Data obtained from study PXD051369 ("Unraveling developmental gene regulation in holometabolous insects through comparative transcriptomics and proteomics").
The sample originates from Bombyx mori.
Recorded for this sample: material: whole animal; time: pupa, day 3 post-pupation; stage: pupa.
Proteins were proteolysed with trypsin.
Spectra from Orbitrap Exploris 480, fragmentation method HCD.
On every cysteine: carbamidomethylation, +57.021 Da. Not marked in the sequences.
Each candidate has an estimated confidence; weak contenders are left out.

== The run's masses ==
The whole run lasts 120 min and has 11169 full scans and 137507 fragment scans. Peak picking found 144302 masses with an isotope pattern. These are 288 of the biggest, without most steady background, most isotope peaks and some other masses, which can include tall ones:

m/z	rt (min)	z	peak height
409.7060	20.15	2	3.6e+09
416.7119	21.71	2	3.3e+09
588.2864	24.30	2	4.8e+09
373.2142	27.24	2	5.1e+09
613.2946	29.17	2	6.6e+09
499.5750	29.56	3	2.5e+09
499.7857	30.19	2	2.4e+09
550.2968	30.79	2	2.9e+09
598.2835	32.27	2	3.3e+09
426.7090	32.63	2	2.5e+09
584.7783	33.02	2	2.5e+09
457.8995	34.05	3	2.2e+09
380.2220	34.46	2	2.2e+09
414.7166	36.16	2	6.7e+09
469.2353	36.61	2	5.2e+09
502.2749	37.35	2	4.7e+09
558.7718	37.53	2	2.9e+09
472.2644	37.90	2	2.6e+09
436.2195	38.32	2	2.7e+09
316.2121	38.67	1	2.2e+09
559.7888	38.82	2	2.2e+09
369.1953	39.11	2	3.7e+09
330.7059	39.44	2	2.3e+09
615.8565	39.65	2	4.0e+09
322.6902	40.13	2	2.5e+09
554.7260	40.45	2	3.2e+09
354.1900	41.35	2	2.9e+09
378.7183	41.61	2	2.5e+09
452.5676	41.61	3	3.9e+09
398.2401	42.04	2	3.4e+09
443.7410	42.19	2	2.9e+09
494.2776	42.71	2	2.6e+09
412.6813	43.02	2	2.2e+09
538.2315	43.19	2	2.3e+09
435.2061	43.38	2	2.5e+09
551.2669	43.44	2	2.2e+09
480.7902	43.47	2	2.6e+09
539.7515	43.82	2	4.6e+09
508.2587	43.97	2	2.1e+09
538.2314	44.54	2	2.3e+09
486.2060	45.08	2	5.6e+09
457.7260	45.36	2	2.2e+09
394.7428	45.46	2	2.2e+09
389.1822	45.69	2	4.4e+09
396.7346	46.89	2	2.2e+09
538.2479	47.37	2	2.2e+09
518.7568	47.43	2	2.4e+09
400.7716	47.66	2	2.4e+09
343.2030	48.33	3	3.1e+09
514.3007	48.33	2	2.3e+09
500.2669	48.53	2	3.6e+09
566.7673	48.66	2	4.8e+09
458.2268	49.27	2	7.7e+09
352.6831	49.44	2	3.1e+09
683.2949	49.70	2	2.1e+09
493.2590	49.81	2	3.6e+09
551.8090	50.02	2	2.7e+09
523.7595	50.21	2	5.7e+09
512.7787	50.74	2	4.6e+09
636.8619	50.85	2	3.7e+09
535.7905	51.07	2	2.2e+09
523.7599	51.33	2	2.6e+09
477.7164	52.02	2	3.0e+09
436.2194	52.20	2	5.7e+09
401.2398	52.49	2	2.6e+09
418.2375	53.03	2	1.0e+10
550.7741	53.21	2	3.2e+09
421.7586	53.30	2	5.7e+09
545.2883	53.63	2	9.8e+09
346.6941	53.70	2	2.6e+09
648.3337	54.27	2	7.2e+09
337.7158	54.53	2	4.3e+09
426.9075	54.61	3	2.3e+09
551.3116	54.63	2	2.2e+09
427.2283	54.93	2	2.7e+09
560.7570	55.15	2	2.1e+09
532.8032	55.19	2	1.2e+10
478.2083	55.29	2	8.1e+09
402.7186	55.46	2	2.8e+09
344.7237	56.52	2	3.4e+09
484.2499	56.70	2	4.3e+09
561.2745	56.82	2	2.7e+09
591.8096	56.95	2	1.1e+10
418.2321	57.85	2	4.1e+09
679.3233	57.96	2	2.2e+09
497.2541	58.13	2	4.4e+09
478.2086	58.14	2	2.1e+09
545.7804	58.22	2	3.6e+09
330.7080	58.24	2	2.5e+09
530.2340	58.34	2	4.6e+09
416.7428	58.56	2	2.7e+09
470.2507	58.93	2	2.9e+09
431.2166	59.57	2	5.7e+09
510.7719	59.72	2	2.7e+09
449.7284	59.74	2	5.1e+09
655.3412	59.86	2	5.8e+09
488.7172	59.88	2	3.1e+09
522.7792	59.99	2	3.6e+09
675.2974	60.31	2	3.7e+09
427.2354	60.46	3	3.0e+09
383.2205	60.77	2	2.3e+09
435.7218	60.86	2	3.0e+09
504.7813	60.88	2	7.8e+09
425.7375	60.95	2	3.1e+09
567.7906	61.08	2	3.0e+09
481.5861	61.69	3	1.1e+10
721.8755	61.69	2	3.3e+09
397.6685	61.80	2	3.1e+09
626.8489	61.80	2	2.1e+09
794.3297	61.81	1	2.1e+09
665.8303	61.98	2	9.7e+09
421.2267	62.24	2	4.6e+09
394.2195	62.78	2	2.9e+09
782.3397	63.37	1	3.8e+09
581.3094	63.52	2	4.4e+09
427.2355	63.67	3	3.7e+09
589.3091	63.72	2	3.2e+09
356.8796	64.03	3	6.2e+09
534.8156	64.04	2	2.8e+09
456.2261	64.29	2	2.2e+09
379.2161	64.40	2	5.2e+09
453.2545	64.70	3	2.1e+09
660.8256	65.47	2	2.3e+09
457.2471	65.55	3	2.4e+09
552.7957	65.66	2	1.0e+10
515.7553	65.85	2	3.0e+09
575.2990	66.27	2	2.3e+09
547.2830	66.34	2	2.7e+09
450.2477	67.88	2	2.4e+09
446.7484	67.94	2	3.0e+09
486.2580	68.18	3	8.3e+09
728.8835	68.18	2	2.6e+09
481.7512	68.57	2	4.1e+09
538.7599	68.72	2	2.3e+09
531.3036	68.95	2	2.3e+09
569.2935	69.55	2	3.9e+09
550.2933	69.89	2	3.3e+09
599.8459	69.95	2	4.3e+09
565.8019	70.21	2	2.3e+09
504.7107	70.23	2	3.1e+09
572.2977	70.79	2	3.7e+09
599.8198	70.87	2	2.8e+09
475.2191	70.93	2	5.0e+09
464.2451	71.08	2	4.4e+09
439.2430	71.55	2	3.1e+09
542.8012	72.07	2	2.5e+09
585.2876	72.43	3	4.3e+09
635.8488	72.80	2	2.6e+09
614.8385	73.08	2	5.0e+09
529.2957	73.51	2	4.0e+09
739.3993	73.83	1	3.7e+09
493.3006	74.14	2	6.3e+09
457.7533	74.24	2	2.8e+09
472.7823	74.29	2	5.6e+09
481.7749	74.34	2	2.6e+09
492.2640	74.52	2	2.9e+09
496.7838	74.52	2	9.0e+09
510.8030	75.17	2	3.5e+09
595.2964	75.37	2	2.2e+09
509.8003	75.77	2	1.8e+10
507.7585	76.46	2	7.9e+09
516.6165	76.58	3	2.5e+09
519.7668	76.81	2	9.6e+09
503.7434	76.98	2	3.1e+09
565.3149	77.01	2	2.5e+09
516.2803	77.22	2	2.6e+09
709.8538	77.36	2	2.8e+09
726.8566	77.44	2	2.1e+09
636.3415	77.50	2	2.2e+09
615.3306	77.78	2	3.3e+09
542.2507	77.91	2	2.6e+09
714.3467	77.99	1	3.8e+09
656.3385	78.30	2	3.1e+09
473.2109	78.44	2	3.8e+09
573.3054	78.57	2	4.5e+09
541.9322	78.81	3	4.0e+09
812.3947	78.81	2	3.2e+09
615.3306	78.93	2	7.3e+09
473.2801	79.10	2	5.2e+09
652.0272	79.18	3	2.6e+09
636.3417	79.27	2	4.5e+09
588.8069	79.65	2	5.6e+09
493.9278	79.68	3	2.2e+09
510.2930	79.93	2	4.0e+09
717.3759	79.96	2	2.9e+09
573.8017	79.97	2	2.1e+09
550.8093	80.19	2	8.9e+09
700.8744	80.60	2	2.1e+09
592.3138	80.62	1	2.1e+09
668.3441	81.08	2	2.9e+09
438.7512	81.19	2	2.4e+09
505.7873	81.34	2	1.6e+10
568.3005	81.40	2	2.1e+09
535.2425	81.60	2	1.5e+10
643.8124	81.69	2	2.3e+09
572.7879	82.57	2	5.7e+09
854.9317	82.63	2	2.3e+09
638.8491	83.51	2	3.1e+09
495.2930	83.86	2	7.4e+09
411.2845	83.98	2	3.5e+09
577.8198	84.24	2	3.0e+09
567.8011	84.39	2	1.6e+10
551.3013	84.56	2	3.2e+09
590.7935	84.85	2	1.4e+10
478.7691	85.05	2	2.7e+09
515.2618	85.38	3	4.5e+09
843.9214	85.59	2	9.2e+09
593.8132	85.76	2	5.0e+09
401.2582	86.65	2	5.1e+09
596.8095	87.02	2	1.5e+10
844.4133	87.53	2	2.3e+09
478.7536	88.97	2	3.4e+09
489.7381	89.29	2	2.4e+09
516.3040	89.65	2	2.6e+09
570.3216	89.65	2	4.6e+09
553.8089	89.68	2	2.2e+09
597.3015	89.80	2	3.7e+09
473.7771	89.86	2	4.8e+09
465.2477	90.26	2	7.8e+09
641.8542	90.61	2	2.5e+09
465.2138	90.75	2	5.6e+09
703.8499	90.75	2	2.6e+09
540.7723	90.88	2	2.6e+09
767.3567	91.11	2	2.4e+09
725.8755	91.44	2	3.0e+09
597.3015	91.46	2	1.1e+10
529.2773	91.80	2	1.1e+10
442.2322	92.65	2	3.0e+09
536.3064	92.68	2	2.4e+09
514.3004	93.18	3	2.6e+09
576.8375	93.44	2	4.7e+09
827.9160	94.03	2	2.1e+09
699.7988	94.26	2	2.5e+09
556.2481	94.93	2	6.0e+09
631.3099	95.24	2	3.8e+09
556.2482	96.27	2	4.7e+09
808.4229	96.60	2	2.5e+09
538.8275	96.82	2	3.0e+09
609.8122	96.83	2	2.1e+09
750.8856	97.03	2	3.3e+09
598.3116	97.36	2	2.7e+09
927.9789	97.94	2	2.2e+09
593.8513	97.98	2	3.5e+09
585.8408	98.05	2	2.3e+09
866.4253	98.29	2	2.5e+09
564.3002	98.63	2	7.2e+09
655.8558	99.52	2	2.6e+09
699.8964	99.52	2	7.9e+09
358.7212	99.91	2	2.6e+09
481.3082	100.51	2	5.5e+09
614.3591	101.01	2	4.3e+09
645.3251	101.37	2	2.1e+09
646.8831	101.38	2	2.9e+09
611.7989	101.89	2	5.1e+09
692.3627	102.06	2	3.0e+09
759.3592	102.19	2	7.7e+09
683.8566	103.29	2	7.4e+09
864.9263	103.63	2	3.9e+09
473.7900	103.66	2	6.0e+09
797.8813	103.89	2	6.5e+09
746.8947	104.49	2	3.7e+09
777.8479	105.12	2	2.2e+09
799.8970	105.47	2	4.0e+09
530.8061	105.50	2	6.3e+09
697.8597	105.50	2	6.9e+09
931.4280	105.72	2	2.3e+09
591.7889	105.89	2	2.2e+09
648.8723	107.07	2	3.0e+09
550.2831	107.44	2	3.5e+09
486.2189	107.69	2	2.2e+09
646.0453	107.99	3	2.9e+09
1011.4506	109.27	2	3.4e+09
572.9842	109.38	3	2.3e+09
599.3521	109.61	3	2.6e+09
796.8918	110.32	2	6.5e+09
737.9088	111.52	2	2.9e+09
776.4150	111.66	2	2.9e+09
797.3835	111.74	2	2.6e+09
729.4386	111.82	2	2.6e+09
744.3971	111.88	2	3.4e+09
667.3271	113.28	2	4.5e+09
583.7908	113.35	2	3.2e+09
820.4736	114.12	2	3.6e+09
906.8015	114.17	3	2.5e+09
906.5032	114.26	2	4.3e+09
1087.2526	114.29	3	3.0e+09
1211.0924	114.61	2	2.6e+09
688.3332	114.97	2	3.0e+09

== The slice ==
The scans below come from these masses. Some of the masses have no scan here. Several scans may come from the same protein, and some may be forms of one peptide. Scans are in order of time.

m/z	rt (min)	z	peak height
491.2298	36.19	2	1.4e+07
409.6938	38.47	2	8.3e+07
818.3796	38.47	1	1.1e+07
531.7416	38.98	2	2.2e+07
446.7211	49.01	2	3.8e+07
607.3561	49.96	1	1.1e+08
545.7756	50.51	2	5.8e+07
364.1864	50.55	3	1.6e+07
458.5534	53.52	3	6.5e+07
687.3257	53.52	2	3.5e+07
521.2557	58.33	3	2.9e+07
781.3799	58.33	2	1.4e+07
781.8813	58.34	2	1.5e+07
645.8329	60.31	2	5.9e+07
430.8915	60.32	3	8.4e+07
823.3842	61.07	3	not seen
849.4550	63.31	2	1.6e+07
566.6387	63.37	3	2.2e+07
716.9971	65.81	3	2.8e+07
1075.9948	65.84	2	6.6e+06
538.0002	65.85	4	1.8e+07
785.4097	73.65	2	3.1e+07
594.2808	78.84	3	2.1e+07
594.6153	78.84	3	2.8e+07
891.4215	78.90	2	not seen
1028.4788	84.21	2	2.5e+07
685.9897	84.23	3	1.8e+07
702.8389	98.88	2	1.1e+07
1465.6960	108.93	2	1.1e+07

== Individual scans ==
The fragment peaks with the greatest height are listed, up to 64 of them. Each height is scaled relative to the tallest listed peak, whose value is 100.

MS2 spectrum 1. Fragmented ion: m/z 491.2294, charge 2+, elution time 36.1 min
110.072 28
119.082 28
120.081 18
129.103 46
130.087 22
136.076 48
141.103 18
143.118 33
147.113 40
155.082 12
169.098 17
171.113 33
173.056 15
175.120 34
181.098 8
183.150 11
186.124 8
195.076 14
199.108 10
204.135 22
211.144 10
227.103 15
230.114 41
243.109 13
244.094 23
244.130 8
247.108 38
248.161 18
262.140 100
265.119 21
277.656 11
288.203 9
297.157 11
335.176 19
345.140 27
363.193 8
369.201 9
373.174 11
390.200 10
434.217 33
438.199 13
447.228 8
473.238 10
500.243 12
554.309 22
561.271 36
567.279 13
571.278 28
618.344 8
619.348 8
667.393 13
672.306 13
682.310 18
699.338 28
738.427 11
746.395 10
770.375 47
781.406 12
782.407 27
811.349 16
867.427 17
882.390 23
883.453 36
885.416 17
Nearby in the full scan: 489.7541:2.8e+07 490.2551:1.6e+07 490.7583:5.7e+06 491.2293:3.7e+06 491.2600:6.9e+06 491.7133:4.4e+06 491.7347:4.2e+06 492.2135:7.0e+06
Possible peptides:
1. VAEN(+0.98)GFDTK (prob. 0.99)
Source protein: Phenoloxidase-activating factor 2 (A0A8R2M6P2)
Peak labels: {"129.103": "y1-H2O", "147.113": "y1", "171.113": "b2", "143.118": "a2", "882.390": "y8", "130.087": "y1-NH3", "682.310": "y6", "120.081": "Imm-F", "248.161": "y2", "811.349": "y7", "567.279": "y5"}

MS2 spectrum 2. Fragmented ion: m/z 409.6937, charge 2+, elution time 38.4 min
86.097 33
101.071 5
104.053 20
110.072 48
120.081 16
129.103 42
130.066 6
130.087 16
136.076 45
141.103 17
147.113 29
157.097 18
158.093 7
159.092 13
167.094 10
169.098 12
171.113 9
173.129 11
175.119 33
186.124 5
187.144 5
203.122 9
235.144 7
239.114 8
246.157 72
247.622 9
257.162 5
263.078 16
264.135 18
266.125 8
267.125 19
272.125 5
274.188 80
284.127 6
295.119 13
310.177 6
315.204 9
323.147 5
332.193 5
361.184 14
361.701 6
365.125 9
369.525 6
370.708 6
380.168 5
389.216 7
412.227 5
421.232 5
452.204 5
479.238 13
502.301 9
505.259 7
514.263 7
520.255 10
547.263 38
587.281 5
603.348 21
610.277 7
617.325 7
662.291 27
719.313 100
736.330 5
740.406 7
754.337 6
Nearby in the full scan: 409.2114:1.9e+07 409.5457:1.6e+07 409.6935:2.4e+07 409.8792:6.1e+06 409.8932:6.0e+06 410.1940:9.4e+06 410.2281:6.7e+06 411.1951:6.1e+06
Possible peptides:
1. VGDWDAR (prob. 0.99)
Source protein: Phenoloxidase-activating factor 2 (A0A8R2M6P2)
Peak labels: {"719.313": "y6", "246.157": "y2", "129.103": "a2", "547.263": "y4", "175.119": "y1", "662.291": "y5", "157.097": "b2", "361.184": "y3", "159.092": "Imm-W", "158.093": "y1-NH3", "272.125": "b3"}
Probable second peptide in the scan: TPADTHTLDVR/3 at m/z 409.21, with y2 274.188, y3 389.216, y4 502.301, y5 603.348, y6 740.406

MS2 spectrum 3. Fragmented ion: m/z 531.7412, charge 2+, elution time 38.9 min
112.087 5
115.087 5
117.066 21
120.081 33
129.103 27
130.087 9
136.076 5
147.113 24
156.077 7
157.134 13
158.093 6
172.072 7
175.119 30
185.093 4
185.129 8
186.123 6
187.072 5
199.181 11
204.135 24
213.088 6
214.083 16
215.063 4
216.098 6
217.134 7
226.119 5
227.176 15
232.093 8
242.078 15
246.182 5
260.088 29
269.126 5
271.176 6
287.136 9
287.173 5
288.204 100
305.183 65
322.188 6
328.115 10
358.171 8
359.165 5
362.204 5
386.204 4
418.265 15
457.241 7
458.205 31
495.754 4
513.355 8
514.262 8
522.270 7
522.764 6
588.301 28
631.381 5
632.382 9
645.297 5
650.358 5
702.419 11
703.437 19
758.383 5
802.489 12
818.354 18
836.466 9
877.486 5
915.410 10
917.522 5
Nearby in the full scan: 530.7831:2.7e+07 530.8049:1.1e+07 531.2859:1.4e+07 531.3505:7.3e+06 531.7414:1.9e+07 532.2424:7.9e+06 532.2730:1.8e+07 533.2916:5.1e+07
Possible peptides:
1. FPDDPESQK (prob. 0.85)
Source protein: Phenoloxidase-activating factor 2 (A0A8R2M6P2)
Peak labels: {"120.081": "Imm-F", "458.205": "y8(2+)", "588.301": "y5", "129.103": "y1-H2O", "147.113": "y1", "818.354": "y7", "915.410": "y8", "328.115": "PDD internal", "130.087": "y1-NH3", "217.134": "a2", "362.204": "y3"}

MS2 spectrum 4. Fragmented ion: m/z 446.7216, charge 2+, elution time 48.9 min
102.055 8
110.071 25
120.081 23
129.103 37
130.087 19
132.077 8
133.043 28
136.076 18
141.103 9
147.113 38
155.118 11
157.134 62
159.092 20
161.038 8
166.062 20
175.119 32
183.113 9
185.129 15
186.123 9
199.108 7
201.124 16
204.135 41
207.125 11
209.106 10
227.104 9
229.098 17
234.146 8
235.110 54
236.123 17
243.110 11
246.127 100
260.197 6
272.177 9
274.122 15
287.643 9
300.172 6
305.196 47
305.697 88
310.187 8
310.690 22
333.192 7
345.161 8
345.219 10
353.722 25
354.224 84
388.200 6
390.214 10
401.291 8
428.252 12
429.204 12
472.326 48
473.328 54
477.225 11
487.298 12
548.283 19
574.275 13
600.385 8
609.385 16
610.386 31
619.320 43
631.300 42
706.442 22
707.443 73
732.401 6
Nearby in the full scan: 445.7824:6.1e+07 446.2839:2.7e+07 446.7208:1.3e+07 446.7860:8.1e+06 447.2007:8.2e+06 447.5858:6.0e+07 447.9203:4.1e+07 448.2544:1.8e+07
Possible peptides:
1. CLATGWGK (prob. 0.99)
Source protein: Phenoloxidase-activating factor 2 (A0A8R2M6P2)
Peak labels: {"246.127": "a2", "619.320": "y6", "204.135": "y2", "147.113": "y1", "129.103": "y1-H2O", "133.043": "a1", "159.092": "Imm-W", "548.283": "y5", "130.087": "y1-NH3", "274.122": "b2", "390.214": "y3", "186.123": "y2-H2O", "345.161": "b3", "732.401": "y7"}

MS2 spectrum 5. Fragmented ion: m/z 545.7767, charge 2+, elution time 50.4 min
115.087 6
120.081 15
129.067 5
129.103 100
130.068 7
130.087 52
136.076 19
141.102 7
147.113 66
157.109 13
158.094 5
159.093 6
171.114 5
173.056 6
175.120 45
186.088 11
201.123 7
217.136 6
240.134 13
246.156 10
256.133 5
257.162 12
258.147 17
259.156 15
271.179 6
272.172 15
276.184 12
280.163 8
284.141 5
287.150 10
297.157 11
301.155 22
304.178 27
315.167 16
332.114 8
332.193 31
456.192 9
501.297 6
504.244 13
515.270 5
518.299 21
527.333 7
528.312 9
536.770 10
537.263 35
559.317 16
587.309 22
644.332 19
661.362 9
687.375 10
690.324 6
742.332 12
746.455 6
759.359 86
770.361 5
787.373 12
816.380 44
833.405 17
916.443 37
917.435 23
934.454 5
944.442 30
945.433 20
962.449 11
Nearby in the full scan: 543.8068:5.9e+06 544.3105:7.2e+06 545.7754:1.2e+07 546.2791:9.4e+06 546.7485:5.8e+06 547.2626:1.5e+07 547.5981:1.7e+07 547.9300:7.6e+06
Possible peptides:
1. RFPWGDGQK (prob. 0.99)
Source protein: Cytochrome c oxidase subunit (A9XIJ9)
Peak labels: {"129.103": "y1-H2O", "759.359": "b6", "147.113": "y1", "130.087": "y1-NH3", "816.380": "b7", "916.443": "y8-H2O", "537.263": "prec-NH3(2+)", "332.193": "y3", "944.442": "b8", "304.178": "b2", "587.309": "b4", "644.332": "b5", "258.147": "y2-NH3", "315.167": "y3-NH3", "559.317": "a4", "120.081": "Imm-F", "504.244": "y5", "787.373": "y7", "742.332": "b6-NH3", "276.184": "a2", "257.162": "y2-H2O", "186.088": "GQ internal", "536.770": "prec-H2O(2+)", "287.150": "b2-NH3", "456.192": "PWGD internal", "173.056": "GD internal", "690.324": "y6", "159.093": "Imm-W", "158.094": "GQ-CO internal", "934.454": "y8", "284.141": "PW internal"}

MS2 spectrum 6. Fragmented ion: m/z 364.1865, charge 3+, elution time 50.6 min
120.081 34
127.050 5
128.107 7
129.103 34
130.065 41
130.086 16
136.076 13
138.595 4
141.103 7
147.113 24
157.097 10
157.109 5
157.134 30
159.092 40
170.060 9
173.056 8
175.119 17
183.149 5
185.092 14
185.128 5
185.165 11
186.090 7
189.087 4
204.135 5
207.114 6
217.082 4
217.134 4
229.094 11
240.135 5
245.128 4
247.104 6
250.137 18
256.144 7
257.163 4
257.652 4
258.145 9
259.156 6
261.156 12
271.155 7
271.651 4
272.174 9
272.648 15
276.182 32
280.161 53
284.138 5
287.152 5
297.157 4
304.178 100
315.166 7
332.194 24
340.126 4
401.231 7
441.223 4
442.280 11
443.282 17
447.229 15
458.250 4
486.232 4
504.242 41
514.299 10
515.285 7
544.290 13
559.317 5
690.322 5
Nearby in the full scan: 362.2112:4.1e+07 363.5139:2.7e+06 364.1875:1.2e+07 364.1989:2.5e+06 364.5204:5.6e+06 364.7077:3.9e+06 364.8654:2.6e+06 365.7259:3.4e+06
Same neutral mass as scan 5, in a different charge state and at about the same time. The peaks in common include scan 5's b2, y1, y3, y5 and y6.
Possible peptides:
1. RFPWGDGQK (prob. 0.99)
Source protein: Cytochrome c oxidase subunit (A9XIJ9)
Peak labels: {"304.178": "b2", "504.242": "y5", "159.092": "Imm-W", "129.103": "y1-H2O", "120.081": "Imm-F", "276.182": "a2", "147.113": "y1", "332.194": "y3", "130.086": "y1-NH3", "258.145": "y2-NH3", "173.056": "GD internal", "256.144": "PW-CO internal", "315.166": "y3-NH3", "186.090": "GQ internal", "401.231": "b3", "284.138": "PW internal", "690.322": "y6", "287.152": "b2-NH3", "257.163": "y2-H2O", "217.134": "FP-CO internal", "486.232": "y5-H2O", "245.128": "FP internal"}

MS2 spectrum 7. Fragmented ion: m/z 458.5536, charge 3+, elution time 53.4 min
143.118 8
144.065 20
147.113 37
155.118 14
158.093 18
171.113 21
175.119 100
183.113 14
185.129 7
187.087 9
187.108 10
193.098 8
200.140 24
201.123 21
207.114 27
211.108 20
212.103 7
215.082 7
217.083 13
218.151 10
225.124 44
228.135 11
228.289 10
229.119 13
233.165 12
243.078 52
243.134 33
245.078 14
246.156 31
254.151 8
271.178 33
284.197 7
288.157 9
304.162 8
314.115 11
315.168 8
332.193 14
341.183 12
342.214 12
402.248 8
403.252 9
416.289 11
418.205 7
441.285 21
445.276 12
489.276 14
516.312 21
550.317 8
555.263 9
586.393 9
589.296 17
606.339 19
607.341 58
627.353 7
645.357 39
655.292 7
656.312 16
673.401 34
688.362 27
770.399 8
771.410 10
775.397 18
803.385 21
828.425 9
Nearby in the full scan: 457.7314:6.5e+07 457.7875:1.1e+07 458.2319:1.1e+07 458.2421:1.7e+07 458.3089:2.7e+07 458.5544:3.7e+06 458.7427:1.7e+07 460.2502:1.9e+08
Possible peptides:
1. NIDEVFTHQDR (prob. 0.99)
Source protein: Phenoloxidase-activating factor 2 (A0A8R2M6P2)
Peak labels: {"175.119": "y1", "200.140": "a2", "803.385": "y6", "211.108": "b2-NH3", "158.093": "y1-NH3", "656.312": "y5", "228.135": "b2", "555.263": "y4", "315.168": "a3", "418.205": "y3"}

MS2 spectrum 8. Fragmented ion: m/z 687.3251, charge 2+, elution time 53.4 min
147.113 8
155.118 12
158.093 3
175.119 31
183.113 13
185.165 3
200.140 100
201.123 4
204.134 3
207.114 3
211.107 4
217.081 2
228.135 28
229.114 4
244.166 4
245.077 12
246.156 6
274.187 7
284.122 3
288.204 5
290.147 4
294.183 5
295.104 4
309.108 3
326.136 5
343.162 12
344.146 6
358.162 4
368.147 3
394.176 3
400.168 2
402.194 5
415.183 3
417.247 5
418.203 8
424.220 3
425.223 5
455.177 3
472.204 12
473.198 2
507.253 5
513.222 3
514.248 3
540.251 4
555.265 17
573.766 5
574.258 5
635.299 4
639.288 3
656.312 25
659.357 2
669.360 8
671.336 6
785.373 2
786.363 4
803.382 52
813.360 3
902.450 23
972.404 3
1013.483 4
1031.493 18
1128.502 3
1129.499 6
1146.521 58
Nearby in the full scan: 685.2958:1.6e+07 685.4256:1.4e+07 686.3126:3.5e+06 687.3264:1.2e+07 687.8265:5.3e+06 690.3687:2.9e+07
The same neutral mass as scan 7, at another charge and at about the same time. Shared peaks include that scan's b2, y1, y3, y4, y5 and y6.
Possible peptides:
1. NIDEVFTHQDR (prob. 0.99)
Source protein: Phenoloxidase-activating factor 2 (A0A8R2M6P2)
Peak labels: {"200.140": "a2", "1146.521": "y9", "803.382": "y6", "175.119": "y1", "228.135": "b2", "656.312": "y5", "902.450": "y7", "1031.493": "y8", "555.265": "y4", "343.162": "b3", "245.077": "DE internal", "472.204": "b4", "418.203": "y3", "344.146": "DEV internal", "1129.499": "y9-NH3", "573.766": "y9(2+)", "326.136": "b3-NH3", "402.194": "y6(2+)", "1013.483": "y8-H2O", "211.107": "b2-NH3", "290.147": "y2", "358.162": "IDE internal", "1128.502": "y9-H2O", "158.093": "y1-NH3", "455.177": "b4-NH3", "639.288": "y5-NH3", "785.373": "y6-H2O", "217.081": "DE-CO internal"}

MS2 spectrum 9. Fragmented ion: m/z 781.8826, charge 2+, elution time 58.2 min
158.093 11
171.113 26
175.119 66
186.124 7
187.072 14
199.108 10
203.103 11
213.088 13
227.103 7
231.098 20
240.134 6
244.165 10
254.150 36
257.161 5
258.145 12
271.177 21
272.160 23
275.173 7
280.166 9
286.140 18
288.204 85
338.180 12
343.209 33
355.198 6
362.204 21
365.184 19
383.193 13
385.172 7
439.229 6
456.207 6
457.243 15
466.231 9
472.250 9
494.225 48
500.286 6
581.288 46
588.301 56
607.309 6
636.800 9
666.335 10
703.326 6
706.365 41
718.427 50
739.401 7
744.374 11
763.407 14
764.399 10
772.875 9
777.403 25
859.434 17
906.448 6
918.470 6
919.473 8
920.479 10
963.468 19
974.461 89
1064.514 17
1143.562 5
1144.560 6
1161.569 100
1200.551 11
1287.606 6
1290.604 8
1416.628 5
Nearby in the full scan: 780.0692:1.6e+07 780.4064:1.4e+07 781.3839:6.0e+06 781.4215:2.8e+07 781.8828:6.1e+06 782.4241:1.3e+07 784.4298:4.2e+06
Possible peptides:
1. TELRFPDDPESQK with an M+1 precursor (prob. 0.99)
Source protein: Phenoloxidase-activating factor 2 (A0A8R2M6P2)
Peak labels: {"974.461": "b8", "588.301": "y5", "362.204": "y3", "231.098": "b2", "859.434": "b7", "213.088": "b2-H2O", "258.145": "y2-NH3", "1200.551": "b10", "203.103": "a2", "666.335": "y11(2+)", "772.875": "prec-NH3(2+)", "275.173": "y2", "500.286": "b4", "703.326": "y6", "257.161": "y2-H2O"}

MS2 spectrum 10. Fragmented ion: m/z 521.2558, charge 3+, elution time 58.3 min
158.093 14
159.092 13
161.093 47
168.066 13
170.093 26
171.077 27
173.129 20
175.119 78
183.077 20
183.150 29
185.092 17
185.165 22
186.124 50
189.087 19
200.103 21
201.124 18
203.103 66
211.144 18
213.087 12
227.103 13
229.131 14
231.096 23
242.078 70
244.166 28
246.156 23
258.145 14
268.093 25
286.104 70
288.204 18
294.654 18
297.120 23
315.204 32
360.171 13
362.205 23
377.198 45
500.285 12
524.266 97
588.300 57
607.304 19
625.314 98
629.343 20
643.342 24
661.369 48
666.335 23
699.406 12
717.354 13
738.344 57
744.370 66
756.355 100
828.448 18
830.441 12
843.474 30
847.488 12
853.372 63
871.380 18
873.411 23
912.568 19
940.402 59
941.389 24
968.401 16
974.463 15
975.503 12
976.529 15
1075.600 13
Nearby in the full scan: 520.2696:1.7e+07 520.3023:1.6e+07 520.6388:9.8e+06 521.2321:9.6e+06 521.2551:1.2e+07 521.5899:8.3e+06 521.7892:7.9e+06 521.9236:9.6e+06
Possible peptides:
1. TELRFPDDPESQK (prob. 0.90)
Source protein: Phenoloxidase-activating factor 2 (A0A8R2M6P2)
Peak labels: {"203.103": "a2", "588.300": "y5", "666.335": "y11(2+)", "362.205": "y3", "231.096": "b2", "629.343": "b5-H2O", "294.654": "y5(2+)", "974.463": "b8", "258.145": "y2-NH3", "500.285": "b4", "213.087": "b2-H2O"}

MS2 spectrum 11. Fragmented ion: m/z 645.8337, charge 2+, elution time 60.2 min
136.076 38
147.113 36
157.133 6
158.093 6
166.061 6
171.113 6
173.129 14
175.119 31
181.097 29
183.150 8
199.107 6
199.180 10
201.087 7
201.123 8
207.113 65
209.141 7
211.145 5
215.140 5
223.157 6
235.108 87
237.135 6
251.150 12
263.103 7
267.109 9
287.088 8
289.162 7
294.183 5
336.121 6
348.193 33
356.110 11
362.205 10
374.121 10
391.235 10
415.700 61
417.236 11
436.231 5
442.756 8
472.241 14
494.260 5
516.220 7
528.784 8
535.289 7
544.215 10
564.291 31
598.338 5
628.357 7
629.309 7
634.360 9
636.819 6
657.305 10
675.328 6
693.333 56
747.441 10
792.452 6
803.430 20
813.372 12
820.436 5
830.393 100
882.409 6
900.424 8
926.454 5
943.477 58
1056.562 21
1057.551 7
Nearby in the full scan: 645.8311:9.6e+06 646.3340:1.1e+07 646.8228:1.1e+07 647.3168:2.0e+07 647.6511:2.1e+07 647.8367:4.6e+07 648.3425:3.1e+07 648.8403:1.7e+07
Possible peptides:
1. SFIIHEQFNR (prob. 0.99)
Source protein: Phenoloxidase-activating factor 2 (A0A8R2M6P2)
Peak labels: {"830.393": "y6", "235.108": "b2", "207.113": "a2", "415.700": "y6(2+)", "943.477": "y7", "693.333": "y5", "348.193": "b3", "175.119": "y1", "564.291": "y4", "1056.562": "y8", "472.241": "y7(2+)", "251.150": "IH internal", "813.372": "y6-NH3", "267.109": "HE internal", "528.784": "y8(2+)", "289.162": "y2", "675.328": "y5-H2O", "223.157": "IH-CO internal", "158.093": "y1-NH3", "436.231": "y3", "598.338": "b5", "926.454": "y7-NH3"}

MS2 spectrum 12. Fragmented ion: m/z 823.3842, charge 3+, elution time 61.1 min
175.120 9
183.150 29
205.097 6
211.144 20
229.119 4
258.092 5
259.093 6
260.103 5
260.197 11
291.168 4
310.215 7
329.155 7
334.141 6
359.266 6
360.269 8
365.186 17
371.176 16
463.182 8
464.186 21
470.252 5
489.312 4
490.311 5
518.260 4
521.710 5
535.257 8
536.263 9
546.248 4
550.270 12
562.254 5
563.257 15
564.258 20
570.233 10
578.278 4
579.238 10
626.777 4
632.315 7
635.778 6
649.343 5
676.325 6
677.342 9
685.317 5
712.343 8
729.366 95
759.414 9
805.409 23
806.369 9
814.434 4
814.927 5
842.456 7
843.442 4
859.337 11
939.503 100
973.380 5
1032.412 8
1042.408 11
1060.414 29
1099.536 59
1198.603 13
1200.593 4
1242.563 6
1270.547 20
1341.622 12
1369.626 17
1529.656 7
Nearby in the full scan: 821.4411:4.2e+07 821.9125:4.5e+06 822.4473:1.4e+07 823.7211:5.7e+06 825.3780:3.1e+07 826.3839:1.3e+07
Possible peptides:
1. GRDPCTGDGGSPLVCPIPNQTNR (prob. 0.99)
Source protein: Phenoloxidase-activating factor 2 (A0A8R2M6P2)
Peak labels: {"939.503": "y8", "729.366": "y6", "1099.536": "y9", "1060.414": "b11", "183.150": "PL-CO internal", "805.409": "y15(2+)", "211.144": "PL internal", "1270.547": "b13", "1369.626": "b14", "365.186": "y6(2+)", "371.176": "CPI internal", "1198.603": "y10", "550.270": "y9(2+)", "1341.622": "a14", "1042.408": "b11-H2O", "859.337": "b8", "570.233": "b12-H2O(2+)", "579.238": "b12(2+)", "175.120": "y1", "1032.412": "a11", "712.343": "y6-NH3", "842.456": "y7", "632.315": "y5", "310.215": "PLV internal", "1529.656": "b15", "329.155": "b3", "1242.563": "a13", "635.778": "b13(2+)", "205.097": "b4-NH3(2+)", "973.380": "b10", "258.092": "PC internal", "521.710": "b11-H2O(2+)", "685.317": "b14(2+)", "470.252": "y8(2+)", "626.777": "b13-H2O(2+)"}

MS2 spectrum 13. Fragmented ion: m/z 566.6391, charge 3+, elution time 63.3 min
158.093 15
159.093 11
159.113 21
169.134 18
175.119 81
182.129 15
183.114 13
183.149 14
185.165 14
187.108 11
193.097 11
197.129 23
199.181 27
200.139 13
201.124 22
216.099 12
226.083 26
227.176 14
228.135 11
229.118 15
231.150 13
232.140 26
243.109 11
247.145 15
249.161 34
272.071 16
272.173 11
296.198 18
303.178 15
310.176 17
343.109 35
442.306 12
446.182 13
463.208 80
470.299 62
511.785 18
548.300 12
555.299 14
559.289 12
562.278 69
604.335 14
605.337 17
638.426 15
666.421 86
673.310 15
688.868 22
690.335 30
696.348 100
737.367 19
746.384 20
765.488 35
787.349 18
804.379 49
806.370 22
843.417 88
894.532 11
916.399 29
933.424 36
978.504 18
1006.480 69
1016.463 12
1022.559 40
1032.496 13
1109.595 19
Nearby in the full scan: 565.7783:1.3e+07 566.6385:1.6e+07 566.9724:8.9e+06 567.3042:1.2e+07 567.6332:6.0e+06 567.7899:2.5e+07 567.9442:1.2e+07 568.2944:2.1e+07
Possible peptides:
1. KIEVPVVENQVCQR (prob. 0.99)
Source protein: Phenoloxidase-activating factor 2 (A0A8R2M6P2)
Peak labels: {"666.421": "b6", "175.119": "y1", "463.208": "y3", "562.278": "y4", "470.299": "b4", "804.379": "y6", "933.424": "y7", "765.488": "b7", "690.335": "y5", "916.399": "y7-NH3", "296.198": "VPV internal", "787.349": "y6-NH3", "303.178": "y2", "158.093": "y1-NH3", "638.426": "a6", "673.310": "y5-NH3", "446.182": "y3-NH3", "1032.496": "y8", "442.306": "a4", "894.532": "b8"}

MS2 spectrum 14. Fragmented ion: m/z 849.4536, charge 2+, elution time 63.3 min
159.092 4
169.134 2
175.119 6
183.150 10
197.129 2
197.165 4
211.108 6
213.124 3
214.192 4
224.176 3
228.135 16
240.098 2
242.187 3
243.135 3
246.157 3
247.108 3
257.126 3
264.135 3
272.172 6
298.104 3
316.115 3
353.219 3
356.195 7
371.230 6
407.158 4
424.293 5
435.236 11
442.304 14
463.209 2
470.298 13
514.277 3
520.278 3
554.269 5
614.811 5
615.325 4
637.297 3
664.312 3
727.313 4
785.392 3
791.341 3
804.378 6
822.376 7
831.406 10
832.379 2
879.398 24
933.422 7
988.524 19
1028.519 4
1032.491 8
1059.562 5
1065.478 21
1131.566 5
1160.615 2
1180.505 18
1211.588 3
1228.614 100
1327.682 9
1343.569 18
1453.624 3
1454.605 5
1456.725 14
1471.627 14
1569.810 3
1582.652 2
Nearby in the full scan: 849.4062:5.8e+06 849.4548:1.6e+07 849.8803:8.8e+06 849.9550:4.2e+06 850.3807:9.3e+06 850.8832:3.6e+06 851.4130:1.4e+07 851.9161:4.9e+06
Same neutral mass as scan 13, at another charge and at about the same time. The peaks in common include scan 13's b4, y1, y3, y6, y7 and y8.
Possible peptides:
1. KIEVPVVENQVCQR (prob. 0.99)
Source protein: Phenoloxidase-activating factor 2 (A0A8R2M6P2)
Peak labels: {"1228.614": "y10", "442.304": "a4", "1456.725": "y12", "470.298": "b4", "1327.682": "y11", "1032.491": "y8", "933.422": "y7", "175.119": "y1", "371.230": "b3", "804.378": "y6", "1131.566": "y9", "614.811": "y10(2+)", "214.192": "a2", "243.135": "IE internal", "1569.810": "y13", "1211.588": "y10-NH3", "353.219": "b3-H2O", "242.187": "b2", "224.176": "b2-H2O", "197.129": "VP internal", "463.209": "y3", "169.134": "VP-CO internal"}
Probable second peptide in the scan: VQQYDWGGTNDYPR/2 at m/z 849.88, with b2 228.135, y2 272.172, b3 356.195, y3 435.236, y5 664.312, y7 822.376, y8 879.398, y9 1065.478, y10 1180.505, y11 1343.569, y12 1471.627

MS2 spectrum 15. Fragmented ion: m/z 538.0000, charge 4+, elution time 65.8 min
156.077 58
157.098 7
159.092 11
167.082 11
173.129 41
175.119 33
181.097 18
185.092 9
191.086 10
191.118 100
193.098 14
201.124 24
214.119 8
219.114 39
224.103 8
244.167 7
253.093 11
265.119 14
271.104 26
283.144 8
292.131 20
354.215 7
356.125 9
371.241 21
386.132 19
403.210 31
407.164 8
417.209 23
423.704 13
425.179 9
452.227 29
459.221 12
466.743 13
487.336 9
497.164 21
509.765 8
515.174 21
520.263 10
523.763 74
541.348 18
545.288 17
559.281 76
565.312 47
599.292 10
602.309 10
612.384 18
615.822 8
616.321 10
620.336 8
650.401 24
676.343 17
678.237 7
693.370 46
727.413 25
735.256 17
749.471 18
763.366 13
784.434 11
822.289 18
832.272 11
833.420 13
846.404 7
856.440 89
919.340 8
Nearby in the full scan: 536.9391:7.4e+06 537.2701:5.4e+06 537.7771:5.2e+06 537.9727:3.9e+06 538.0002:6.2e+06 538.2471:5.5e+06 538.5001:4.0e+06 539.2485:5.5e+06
Possible peptides:
1. SLFHNPHVNALPSGYEDDH (prob. 0.99)
Source protein: Cytochrome c oxidase subunit (A9XIJ9)
Peak labels: {"559.281": "b10(2+)", "523.763": "b9(2+)", "156.077": "y1", "173.129": "a2", "271.104": "y2", "201.124": "b2", "417.209": "b7(2+)", "497.164": "y4-H2O", "515.174": "y4", "386.132": "y3", "822.289": "y7", "735.256": "y6", "466.743": "b8(2+)", "253.093": "y2-H2O", "599.292": "b5", "616.321": "b11(2+)+i", "919.340": "y8", "615.822": "b11(2+)", "678.237": "y5"}

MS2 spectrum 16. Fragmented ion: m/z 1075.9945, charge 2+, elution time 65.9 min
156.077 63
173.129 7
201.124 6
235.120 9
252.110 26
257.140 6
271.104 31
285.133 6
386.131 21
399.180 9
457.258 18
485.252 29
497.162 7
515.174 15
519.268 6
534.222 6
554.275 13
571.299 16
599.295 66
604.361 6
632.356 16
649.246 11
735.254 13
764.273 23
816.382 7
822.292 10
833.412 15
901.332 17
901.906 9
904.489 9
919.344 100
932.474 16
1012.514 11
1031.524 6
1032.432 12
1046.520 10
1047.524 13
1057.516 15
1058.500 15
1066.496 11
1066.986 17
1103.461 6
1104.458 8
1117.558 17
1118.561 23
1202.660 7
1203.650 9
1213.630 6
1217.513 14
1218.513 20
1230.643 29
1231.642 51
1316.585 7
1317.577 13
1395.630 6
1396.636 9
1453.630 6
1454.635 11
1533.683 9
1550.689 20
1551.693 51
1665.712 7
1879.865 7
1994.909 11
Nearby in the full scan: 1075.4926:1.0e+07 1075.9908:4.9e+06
Possible peptides:
1. SLFHNPHVNALPSGYEDDH with an M+2 precursor (prob. 0.99)
Source protein: Cytochrome c oxidase subunit (A9XIJ9)
Peak labels: {"919.344": "y8", "599.295": "b5", "156.077": "y1", "1551.693": "y14+i", "1231.642": "b11+i", "271.104": "y2", "485.252": "b4", "1230.643": "b11", "252.110": "HN internal", "1118.561": "b10+i", "386.131": "y3", "1218.513": "y11+i", "1550.689": "y14", "457.258": "a4", "1117.558": "b10", "901.332": "y8-H2O", "571.299": "a5", "932.474": "b8", "632.356": "PHVNAL internal", "515.174": "y4", "833.412": "b7", "1217.513": "y11", "735.254": "y6", "1317.577": "y12+i", "1047.524": "b9+i", "1032.432": "y9", "1454.635": "y13+i", "649.246": "PSGYED internal", "1046.520": "b9", "822.292": "y7", "399.180": "FHN internal", "235.120": "PH internal", "1104.458": "y10+i", "173.129": "a2", "1316.585": "y12", "497.162": "y4-H2O", "816.382": "b7-NH3", "201.124": "b2", "534.222": "PSGYE internal", "519.268": "PHVNA internal", "285.133": "FH internal", "1103.461": "y10", "1453.630": "y13", "257.140": "FH-CO internal"}

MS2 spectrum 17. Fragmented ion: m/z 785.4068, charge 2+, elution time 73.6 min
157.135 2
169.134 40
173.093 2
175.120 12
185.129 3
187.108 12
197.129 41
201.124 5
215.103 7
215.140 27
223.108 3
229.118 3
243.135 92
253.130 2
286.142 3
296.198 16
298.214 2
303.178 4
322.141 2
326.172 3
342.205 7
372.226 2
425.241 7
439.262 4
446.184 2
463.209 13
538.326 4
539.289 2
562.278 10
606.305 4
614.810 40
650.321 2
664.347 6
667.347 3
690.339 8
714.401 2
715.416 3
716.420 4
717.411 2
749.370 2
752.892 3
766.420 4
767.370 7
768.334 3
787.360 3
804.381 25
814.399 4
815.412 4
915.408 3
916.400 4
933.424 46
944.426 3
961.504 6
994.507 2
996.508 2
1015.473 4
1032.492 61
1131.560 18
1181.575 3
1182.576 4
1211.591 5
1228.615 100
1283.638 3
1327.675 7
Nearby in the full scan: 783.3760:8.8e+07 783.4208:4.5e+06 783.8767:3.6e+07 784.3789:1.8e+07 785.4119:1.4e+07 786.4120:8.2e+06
Against scan 14, this peptide measures about 128.09 Da lighter. The peaks in common include that scan's y3, y6, y7, y8, y9, y10, y10(2+) and y11. Shifted by that mass: that scan's b3 to 243.135 (b2 here), b4 to 342.205 (b3 here).
Possible peptides:
1. IEVPVVENQVCQR (prob. 0.99)
Source protein: Phenoloxidase-activating factor 2 (A0A8R2M6P2)
Peak labels: {"1228.615": "y10", "243.135": "b2", "1032.492": "y8", "933.424": "y7", "197.129": "VP internal", "169.134": "VP-CO internal", "614.810": "y10(2+)", "215.140": "a2", "804.381": "y6", "1131.560": "y9", "296.198": "VPV internal", "463.209": "y3", "175.120": "y1", "562.278": "y4", "690.339": "y5", "1327.675": "y11", "342.205": "b3", "425.241": "EVPV internal", "664.347": "y11(2+)", "1211.591": "y10-NH3", "201.124": "EV-CO internal", "1015.473": "y8-NH3", "439.262": "b4", "916.400": "y7-NH3", "538.326": "b5", "303.178": "y2", "229.118": "EV internal", "915.408": "y7-H2O", "667.347": "PVVENQ internal", "326.172": "EVP internal", "787.360": "y6-NH3", "446.184": "y3-NH3"}

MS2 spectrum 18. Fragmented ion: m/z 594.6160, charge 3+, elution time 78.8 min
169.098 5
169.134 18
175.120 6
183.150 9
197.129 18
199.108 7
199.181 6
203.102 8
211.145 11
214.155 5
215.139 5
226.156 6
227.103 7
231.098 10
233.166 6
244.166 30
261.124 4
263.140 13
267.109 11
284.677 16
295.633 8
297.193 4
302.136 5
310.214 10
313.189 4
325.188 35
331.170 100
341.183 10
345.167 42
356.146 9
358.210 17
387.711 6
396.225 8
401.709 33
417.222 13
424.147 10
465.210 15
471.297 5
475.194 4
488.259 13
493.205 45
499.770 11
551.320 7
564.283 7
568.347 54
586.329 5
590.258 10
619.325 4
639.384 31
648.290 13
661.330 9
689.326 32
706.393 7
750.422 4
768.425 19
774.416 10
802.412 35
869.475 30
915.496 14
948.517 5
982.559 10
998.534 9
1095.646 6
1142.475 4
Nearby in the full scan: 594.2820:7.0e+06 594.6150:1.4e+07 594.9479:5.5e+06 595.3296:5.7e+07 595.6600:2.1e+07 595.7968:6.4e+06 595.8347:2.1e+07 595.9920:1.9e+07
Possible peptides:
1. LFQLHESFMCAGGQR with an M+1 precursor (prob. 0.70)
Source protein: Phenoloxidase-activating factor 2 (A0A8R2M6P2), if the peptide is right
Peak labels: {"488.259": "y5", "648.290": "y6", "417.222": "y4", "233.166": "a2", "175.120": "y1", "1142.475": "y10"}

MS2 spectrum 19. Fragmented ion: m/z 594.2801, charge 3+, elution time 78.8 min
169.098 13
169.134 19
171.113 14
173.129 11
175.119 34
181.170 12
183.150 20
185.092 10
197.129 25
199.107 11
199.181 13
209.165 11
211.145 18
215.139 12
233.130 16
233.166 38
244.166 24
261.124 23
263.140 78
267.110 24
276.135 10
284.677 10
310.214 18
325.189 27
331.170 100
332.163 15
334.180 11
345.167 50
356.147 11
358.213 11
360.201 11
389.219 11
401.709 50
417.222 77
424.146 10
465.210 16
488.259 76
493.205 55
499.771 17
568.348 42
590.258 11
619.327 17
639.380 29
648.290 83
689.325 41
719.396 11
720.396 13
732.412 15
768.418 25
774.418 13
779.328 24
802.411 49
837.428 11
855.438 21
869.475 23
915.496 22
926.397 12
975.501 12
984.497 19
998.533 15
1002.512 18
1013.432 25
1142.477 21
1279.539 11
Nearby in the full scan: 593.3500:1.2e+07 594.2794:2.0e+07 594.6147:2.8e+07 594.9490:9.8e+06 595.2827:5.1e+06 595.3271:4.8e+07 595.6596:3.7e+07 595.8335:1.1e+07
Possible peptides:
1. LFQLHESFMCAGGQR (prob. 0.99)
Source protein: Phenoloxidase-activating factor 2 (A0A8R2M6P2)
Peak labels: {"648.290": "y6", "417.222": "y4", "488.259": "y5", "233.166": "a2", "175.119": "y1", "1013.432": "y9", "779.328": "y7", "855.438": "b7", "1142.477": "y10", "984.497": "b8-H2O", "1002.512": "b8", "926.397": "y8", "360.201": "y3", "837.428": "b7-H2O", "1279.539": "y11", "389.219": "b3"}

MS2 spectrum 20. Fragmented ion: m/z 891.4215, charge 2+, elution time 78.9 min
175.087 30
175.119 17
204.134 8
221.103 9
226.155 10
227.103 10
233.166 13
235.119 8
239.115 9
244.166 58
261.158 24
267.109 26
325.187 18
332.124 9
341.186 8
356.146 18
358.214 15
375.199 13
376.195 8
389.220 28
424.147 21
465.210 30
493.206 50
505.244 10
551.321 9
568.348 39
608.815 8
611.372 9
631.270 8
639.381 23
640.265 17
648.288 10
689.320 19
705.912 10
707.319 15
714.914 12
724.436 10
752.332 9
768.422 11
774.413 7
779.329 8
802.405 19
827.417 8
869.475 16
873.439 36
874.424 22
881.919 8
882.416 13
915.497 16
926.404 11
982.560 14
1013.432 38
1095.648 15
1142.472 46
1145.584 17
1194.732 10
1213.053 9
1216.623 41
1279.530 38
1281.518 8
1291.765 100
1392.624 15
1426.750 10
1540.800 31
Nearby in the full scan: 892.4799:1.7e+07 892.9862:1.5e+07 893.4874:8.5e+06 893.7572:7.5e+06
Possible peptides:
1. LFQLHESFMCAGGQR with an M+1 precursor (prob. 0.99)
Source protein: Phenoloxidase-activating factor 2 (A0A8R2M6P2)
Peak labels: {"1142.472": "y10", "1013.432": "y9", "1279.530": "y11", "389.220": "b3", "261.158": "b2", "175.119": "y1", "640.265": "y11(2+)", "1392.624": "y12", "233.166": "a2", "882.416": "prec-NH3(2+)", "926.404": "y8", "648.288": "y6", "752.332": "y13-NH3(2+)", "631.270": "y6-NH3", "881.919": "prec-H2O(2+)", "779.329": "y7"}

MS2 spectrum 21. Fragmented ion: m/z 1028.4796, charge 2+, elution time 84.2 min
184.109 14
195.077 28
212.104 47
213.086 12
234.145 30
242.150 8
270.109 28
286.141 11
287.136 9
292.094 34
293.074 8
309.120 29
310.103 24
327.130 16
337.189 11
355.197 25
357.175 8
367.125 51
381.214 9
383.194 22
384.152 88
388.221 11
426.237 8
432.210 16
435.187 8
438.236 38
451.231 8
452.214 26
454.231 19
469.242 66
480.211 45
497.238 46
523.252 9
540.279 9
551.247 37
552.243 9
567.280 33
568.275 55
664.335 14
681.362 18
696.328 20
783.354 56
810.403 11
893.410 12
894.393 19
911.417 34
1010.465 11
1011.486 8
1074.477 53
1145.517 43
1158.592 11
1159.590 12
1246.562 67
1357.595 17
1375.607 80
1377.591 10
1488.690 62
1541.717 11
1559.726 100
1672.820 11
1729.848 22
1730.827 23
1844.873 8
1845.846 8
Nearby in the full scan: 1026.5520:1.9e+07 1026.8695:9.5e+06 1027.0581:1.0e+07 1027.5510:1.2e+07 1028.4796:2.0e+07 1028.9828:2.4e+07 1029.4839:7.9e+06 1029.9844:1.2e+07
Possible peptides:
1. NPDGIALETAYQSEEGFSK (prob. 0.99)
Source protein: Phenoloxidase-activating factor 2 (A0A8R2M6P2)
Peak labels: {"1559.726": "y14", "384.152": "b4", "1375.607": "y12", "1246.562": "y11", "469.242": "a5", "1488.690": "y13", "783.354": "y7", "568.275": "b6", "1074.477": "y9", "367.125": "b4-NH3", "212.104": "b2", "497.238": "b5", "480.211": "b5-NH3", "1145.517": "y10", "438.236": "y4", "551.247": "b6-NH3", "911.417": "y8", "567.280": "y5", "234.145": "y2", "309.120": "b3-H2O", "195.077": "b2-NH3", "270.109": "PDG internal", "310.103": "b3-NH3", "383.194": "PDGI internal", "1729.848": "y16", "696.328": "y6", "894.393": "y8-NH3", "454.231": "PDGIA internal", "681.362": "b7", "1357.595": "y12-H2O", "327.130": "b3", "664.335": "b7-NH3", "184.109": "a2", "213.086": "PD internal", "893.410": "y8-H2O", "810.403": "b8", "286.141": "DGI internal", "1541.717": "y14-H2O", "1672.820": "y15", "540.279": "a6", "381.214": "y3", "1844.873": "y17", "242.150": "GIA internal"}

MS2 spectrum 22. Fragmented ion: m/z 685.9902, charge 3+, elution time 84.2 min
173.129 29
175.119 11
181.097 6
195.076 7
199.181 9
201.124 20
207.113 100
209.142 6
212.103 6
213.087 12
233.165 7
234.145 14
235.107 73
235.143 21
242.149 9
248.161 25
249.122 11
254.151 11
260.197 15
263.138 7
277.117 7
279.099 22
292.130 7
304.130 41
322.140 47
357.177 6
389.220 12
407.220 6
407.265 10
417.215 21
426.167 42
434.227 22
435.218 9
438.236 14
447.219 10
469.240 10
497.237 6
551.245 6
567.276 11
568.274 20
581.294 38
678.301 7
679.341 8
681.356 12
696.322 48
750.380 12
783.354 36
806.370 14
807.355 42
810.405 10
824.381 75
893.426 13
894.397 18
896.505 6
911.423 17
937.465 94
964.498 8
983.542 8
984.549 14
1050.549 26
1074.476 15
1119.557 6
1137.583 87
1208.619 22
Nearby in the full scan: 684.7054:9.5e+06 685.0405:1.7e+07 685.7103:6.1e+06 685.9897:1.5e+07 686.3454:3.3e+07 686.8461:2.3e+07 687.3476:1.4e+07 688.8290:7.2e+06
Same neutral mass as scan 21, in a different charge state and at about the same time. Recurring here: scan 21's b7, b8, y2, y4, y5, y6, y7 and y9.
Possible peptides:
1. NPDGIALETAYQSEEGFSK (prob. 0.99)
Source protein: Phenoloxidase-activating factor 2 (A0A8R2M6P2)
Peak labels: {"696.322": "y6", "783.354": "y7", "568.274": "b6", "1074.476": "y9", "438.236": "y4", "234.145": "y2", "681.356": "b7", "567.276": "y5", "469.240": "a5", "810.405": "b8", "195.076": "b2-NH3", "212.103": "b2", "497.237": "b5", "551.245": "b6-NH3"}
Probable second peptide in the scan: YASLIQDFGETK/2 at m/z 686.35, with b2 235.107, y2 248.161, b3 322.140, y4 434.227, y5 581.294, y7 824.381, y8 937.465, y9 1050.549, y10 1137.583, y11 1208.619

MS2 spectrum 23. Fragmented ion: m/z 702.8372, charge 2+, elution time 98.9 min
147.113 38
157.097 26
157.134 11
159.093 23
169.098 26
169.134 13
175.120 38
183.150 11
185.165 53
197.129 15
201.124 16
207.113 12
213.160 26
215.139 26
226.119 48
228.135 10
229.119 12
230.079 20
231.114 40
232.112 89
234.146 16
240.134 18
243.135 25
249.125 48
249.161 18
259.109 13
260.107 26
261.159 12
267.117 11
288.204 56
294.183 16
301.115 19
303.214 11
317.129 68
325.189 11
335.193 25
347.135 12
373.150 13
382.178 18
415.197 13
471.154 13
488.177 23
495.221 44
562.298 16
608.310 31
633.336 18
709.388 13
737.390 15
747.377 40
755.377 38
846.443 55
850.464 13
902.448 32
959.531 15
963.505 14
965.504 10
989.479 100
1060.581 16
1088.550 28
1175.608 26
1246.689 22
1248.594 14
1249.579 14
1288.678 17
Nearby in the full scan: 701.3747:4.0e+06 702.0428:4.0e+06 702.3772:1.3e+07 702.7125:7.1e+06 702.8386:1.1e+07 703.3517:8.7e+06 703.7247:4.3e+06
Possible peptides:
1. GVCVSFFLCTSK (prob. 0.99)
Source protein: Phenoloxidase-activating factor 2 (A0A8R2M6P2)
Peak labels: {"989.479": "y8", "317.129": "b3", "495.221": "y4", "147.113": "y1", "755.377": "y6", "902.448": "y7", "608.310": "y5", "1088.550": "y9", "157.097": "b2", "335.193": "y3", "382.178": "SFF internal", "234.146": "y2"}

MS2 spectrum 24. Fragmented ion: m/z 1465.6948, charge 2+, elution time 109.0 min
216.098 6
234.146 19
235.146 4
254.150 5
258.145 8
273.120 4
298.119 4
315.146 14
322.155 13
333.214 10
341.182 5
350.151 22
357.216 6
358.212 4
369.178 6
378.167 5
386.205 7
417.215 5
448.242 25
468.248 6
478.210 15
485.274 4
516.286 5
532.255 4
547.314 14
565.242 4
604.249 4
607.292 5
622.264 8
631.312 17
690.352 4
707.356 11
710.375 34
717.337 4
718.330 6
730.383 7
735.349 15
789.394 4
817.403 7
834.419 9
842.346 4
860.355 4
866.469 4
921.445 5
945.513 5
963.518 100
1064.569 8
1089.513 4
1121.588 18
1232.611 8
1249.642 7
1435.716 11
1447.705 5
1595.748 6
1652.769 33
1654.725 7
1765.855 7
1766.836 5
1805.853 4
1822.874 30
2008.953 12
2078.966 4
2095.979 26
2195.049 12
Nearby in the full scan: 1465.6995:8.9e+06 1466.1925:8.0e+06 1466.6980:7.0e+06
Possible peptides:
1. YWQSGIVSWGIGCGEQGTPGVYVDVSK with an M+1 precursor (prob. 0.99)
Source protein: Phenoloxidase-activating factor 2 (A0A8R2M6P2)
Peak labels: {"963.518": "y9", "710.375": "y6", "1652.769": "y16", "1822.874": "y18", "2095.979": "y20", "448.242": "y4", "350.151": "b2", "234.146": "y2", "1121.588": "y11", "631.312": "PGVYVD internal", "735.349": "b6", "478.210": "b3", "315.146": "WQ internal", "547.314": "y5", "322.155": "a2", "2008.953": "y19", "2195.049": "y21", "707.356": "a6", "1435.716": "y14", "333.214": "y3", "834.419": "b7", "1232.611": "y12-NH3", "622.264": "b5", "258.145": "SGI internal", "1064.569": "y10", "386.205": "QSGI internal", "1249.642": "y12", "1765.855": "y17", "1595.748": "y15", "718.330": "b6-NH3", "216.098": "QS internal", "357.216": "SGIV internal", "945.513": "y9-H2O", "417.215": "PGVY internal", "516.286": "PGVYV internal", "378.167": "YVD internal", "921.445": "b8", "254.150": "PGV internal", "1089.513": "b9-H2O", "866.469": "y8", "273.120": "QSG internal", "604.249": "b5-H2O", "717.337": "b6-H2O", "565.242": "b4", "1805.853": "y18-NH3", "2078.966": "y20-NH3"}

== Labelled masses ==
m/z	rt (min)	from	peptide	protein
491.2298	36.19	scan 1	VAEN(+0.98)GFDTK	Phenoloxidase-activating factor 2 (A0A8R2M6P2)
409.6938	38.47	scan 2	VGDWDAR	Phenoloxidase-activating factor 2 (A0A8R2M6P2)
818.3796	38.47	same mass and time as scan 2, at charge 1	VGDWDAR	Phenoloxidase-activating factor 2 (A0A8R2M6P2)
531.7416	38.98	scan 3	FPDDPESQK	Phenoloxidase-activating factor 2 (A0A8R2M6P2)
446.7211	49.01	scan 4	CLATGWGK	Phenoloxidase-activating factor 2 (A0A8R2M6P2)
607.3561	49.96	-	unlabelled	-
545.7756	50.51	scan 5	RFPWGDGQK	Cytochrome c oxidase subunit (A9XIJ9)
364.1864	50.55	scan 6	RFPWGDGQK	Cytochrome c oxidase subunit (A9XIJ9)
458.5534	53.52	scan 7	NIDEVFTHQDR	Phenoloxidase-activating factor 2 (A0A8R2M6P2)
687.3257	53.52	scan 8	NIDEVFTHQDR	Phenoloxidase-activating factor 2 (A0A8R2M6P2)
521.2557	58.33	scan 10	TELRFPDDPESQK	Phenoloxidase-activating factor 2 (A0A8R2M6P2)
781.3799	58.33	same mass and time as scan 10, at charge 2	TELRFPDDPESQK	Phenoloxidase-activating factor 2 (A0A8R2M6P2)
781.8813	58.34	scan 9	TELRFPDDPESQK with an M+1 precursor	Phenoloxidase-activating factor 2 (A0A8R2M6P2)
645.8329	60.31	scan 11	SFIIHEQFNR	Phenoloxidase-activating factor 2 (A0A8R2M6P2)
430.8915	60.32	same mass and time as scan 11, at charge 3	SFIIHEQFNR	Phenoloxidase-activating factor 2 (A0A8R2M6P2)
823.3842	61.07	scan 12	GRDPCTGDGGSPLVCPIPNQTNR	Phenoloxidase-activating factor 2 (A0A8R2M6P2)
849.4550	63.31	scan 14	KIEVPVVENQVCQR	Phenoloxidase-activating factor 2 (A0A8R2M6P2)
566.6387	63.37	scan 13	KIEVPVVENQVCQR	Phenoloxidase-activating factor 2 (A0A8R2M6P2)
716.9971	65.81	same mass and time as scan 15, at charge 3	SLFHNPHVNALPSGYEDDH	Cytochrome c oxidase subunit (A9XIJ9)
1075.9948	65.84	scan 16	SLFHNPHVNALPSGYEDDH with an M+2 precursor	Cytochrome c oxidase subunit (A9XIJ9)
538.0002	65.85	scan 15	SLFHNPHVNALPSGYEDDH	Cytochrome c oxidase subunit (A9XIJ9)
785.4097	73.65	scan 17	IEVPVVENQVCQR	Phenoloxidase-activating factor 2 (A0A8R2M6P2)
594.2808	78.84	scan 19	LFQLHESFMCAGGQR	Phenoloxidase-activating factor 2 (A0A8R2M6P2)
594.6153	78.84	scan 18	LFQLHESFMCAGGQR with an M+1 precursor (uncertain)	Phenoloxidase-activating factor 2 (A0A8R2M6P2), if the peptide is right
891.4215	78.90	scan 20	LFQLHESFMCAGGQR with an M+1 precursor	Phenoloxidase-activating factor 2 (A0A8R2M6P2)
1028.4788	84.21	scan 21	NPDGIALETAYQSEEGFSK	Phenoloxidase-activating factor 2 (A0A8R2M6P2)
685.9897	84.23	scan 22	NPDGIALETAYQSEEGFSK	Phenoloxidase-activating factor 2 (A0A8R2M6P2)
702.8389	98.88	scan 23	GVCVSFFLCTSK	Phenoloxidase-activating factor 2 (A0A8R2M6P2)
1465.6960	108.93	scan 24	YWQSGIVSWGIGCGEQGTPGVYVDVSK with an M+1 precursor	Phenoloxidase-activating factor 2 (A0A8R2M6P2)

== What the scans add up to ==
- Scans 1, 2, 3, 4, 7, 8, 9, 10, 11, 12, 13, 14, 17, 19, 20, 21, 22, 23 and 24: 14 peptides of Phenoloxidase-activating factor 2 (A0A8R2M6P2). These scans cover residues 85-96, 151-169, 182-194, 227-244, 248-257, 297-304, 319-332, 342-406 and 415-423 of its 429 residues. Scan 18 may belong here too.
- Scans 5, 6, 15 and 16: 2 peptides of Cytochrome c oxidase subunit (A9XIJ9). These scans cover residues 81-108 of its 108 residues.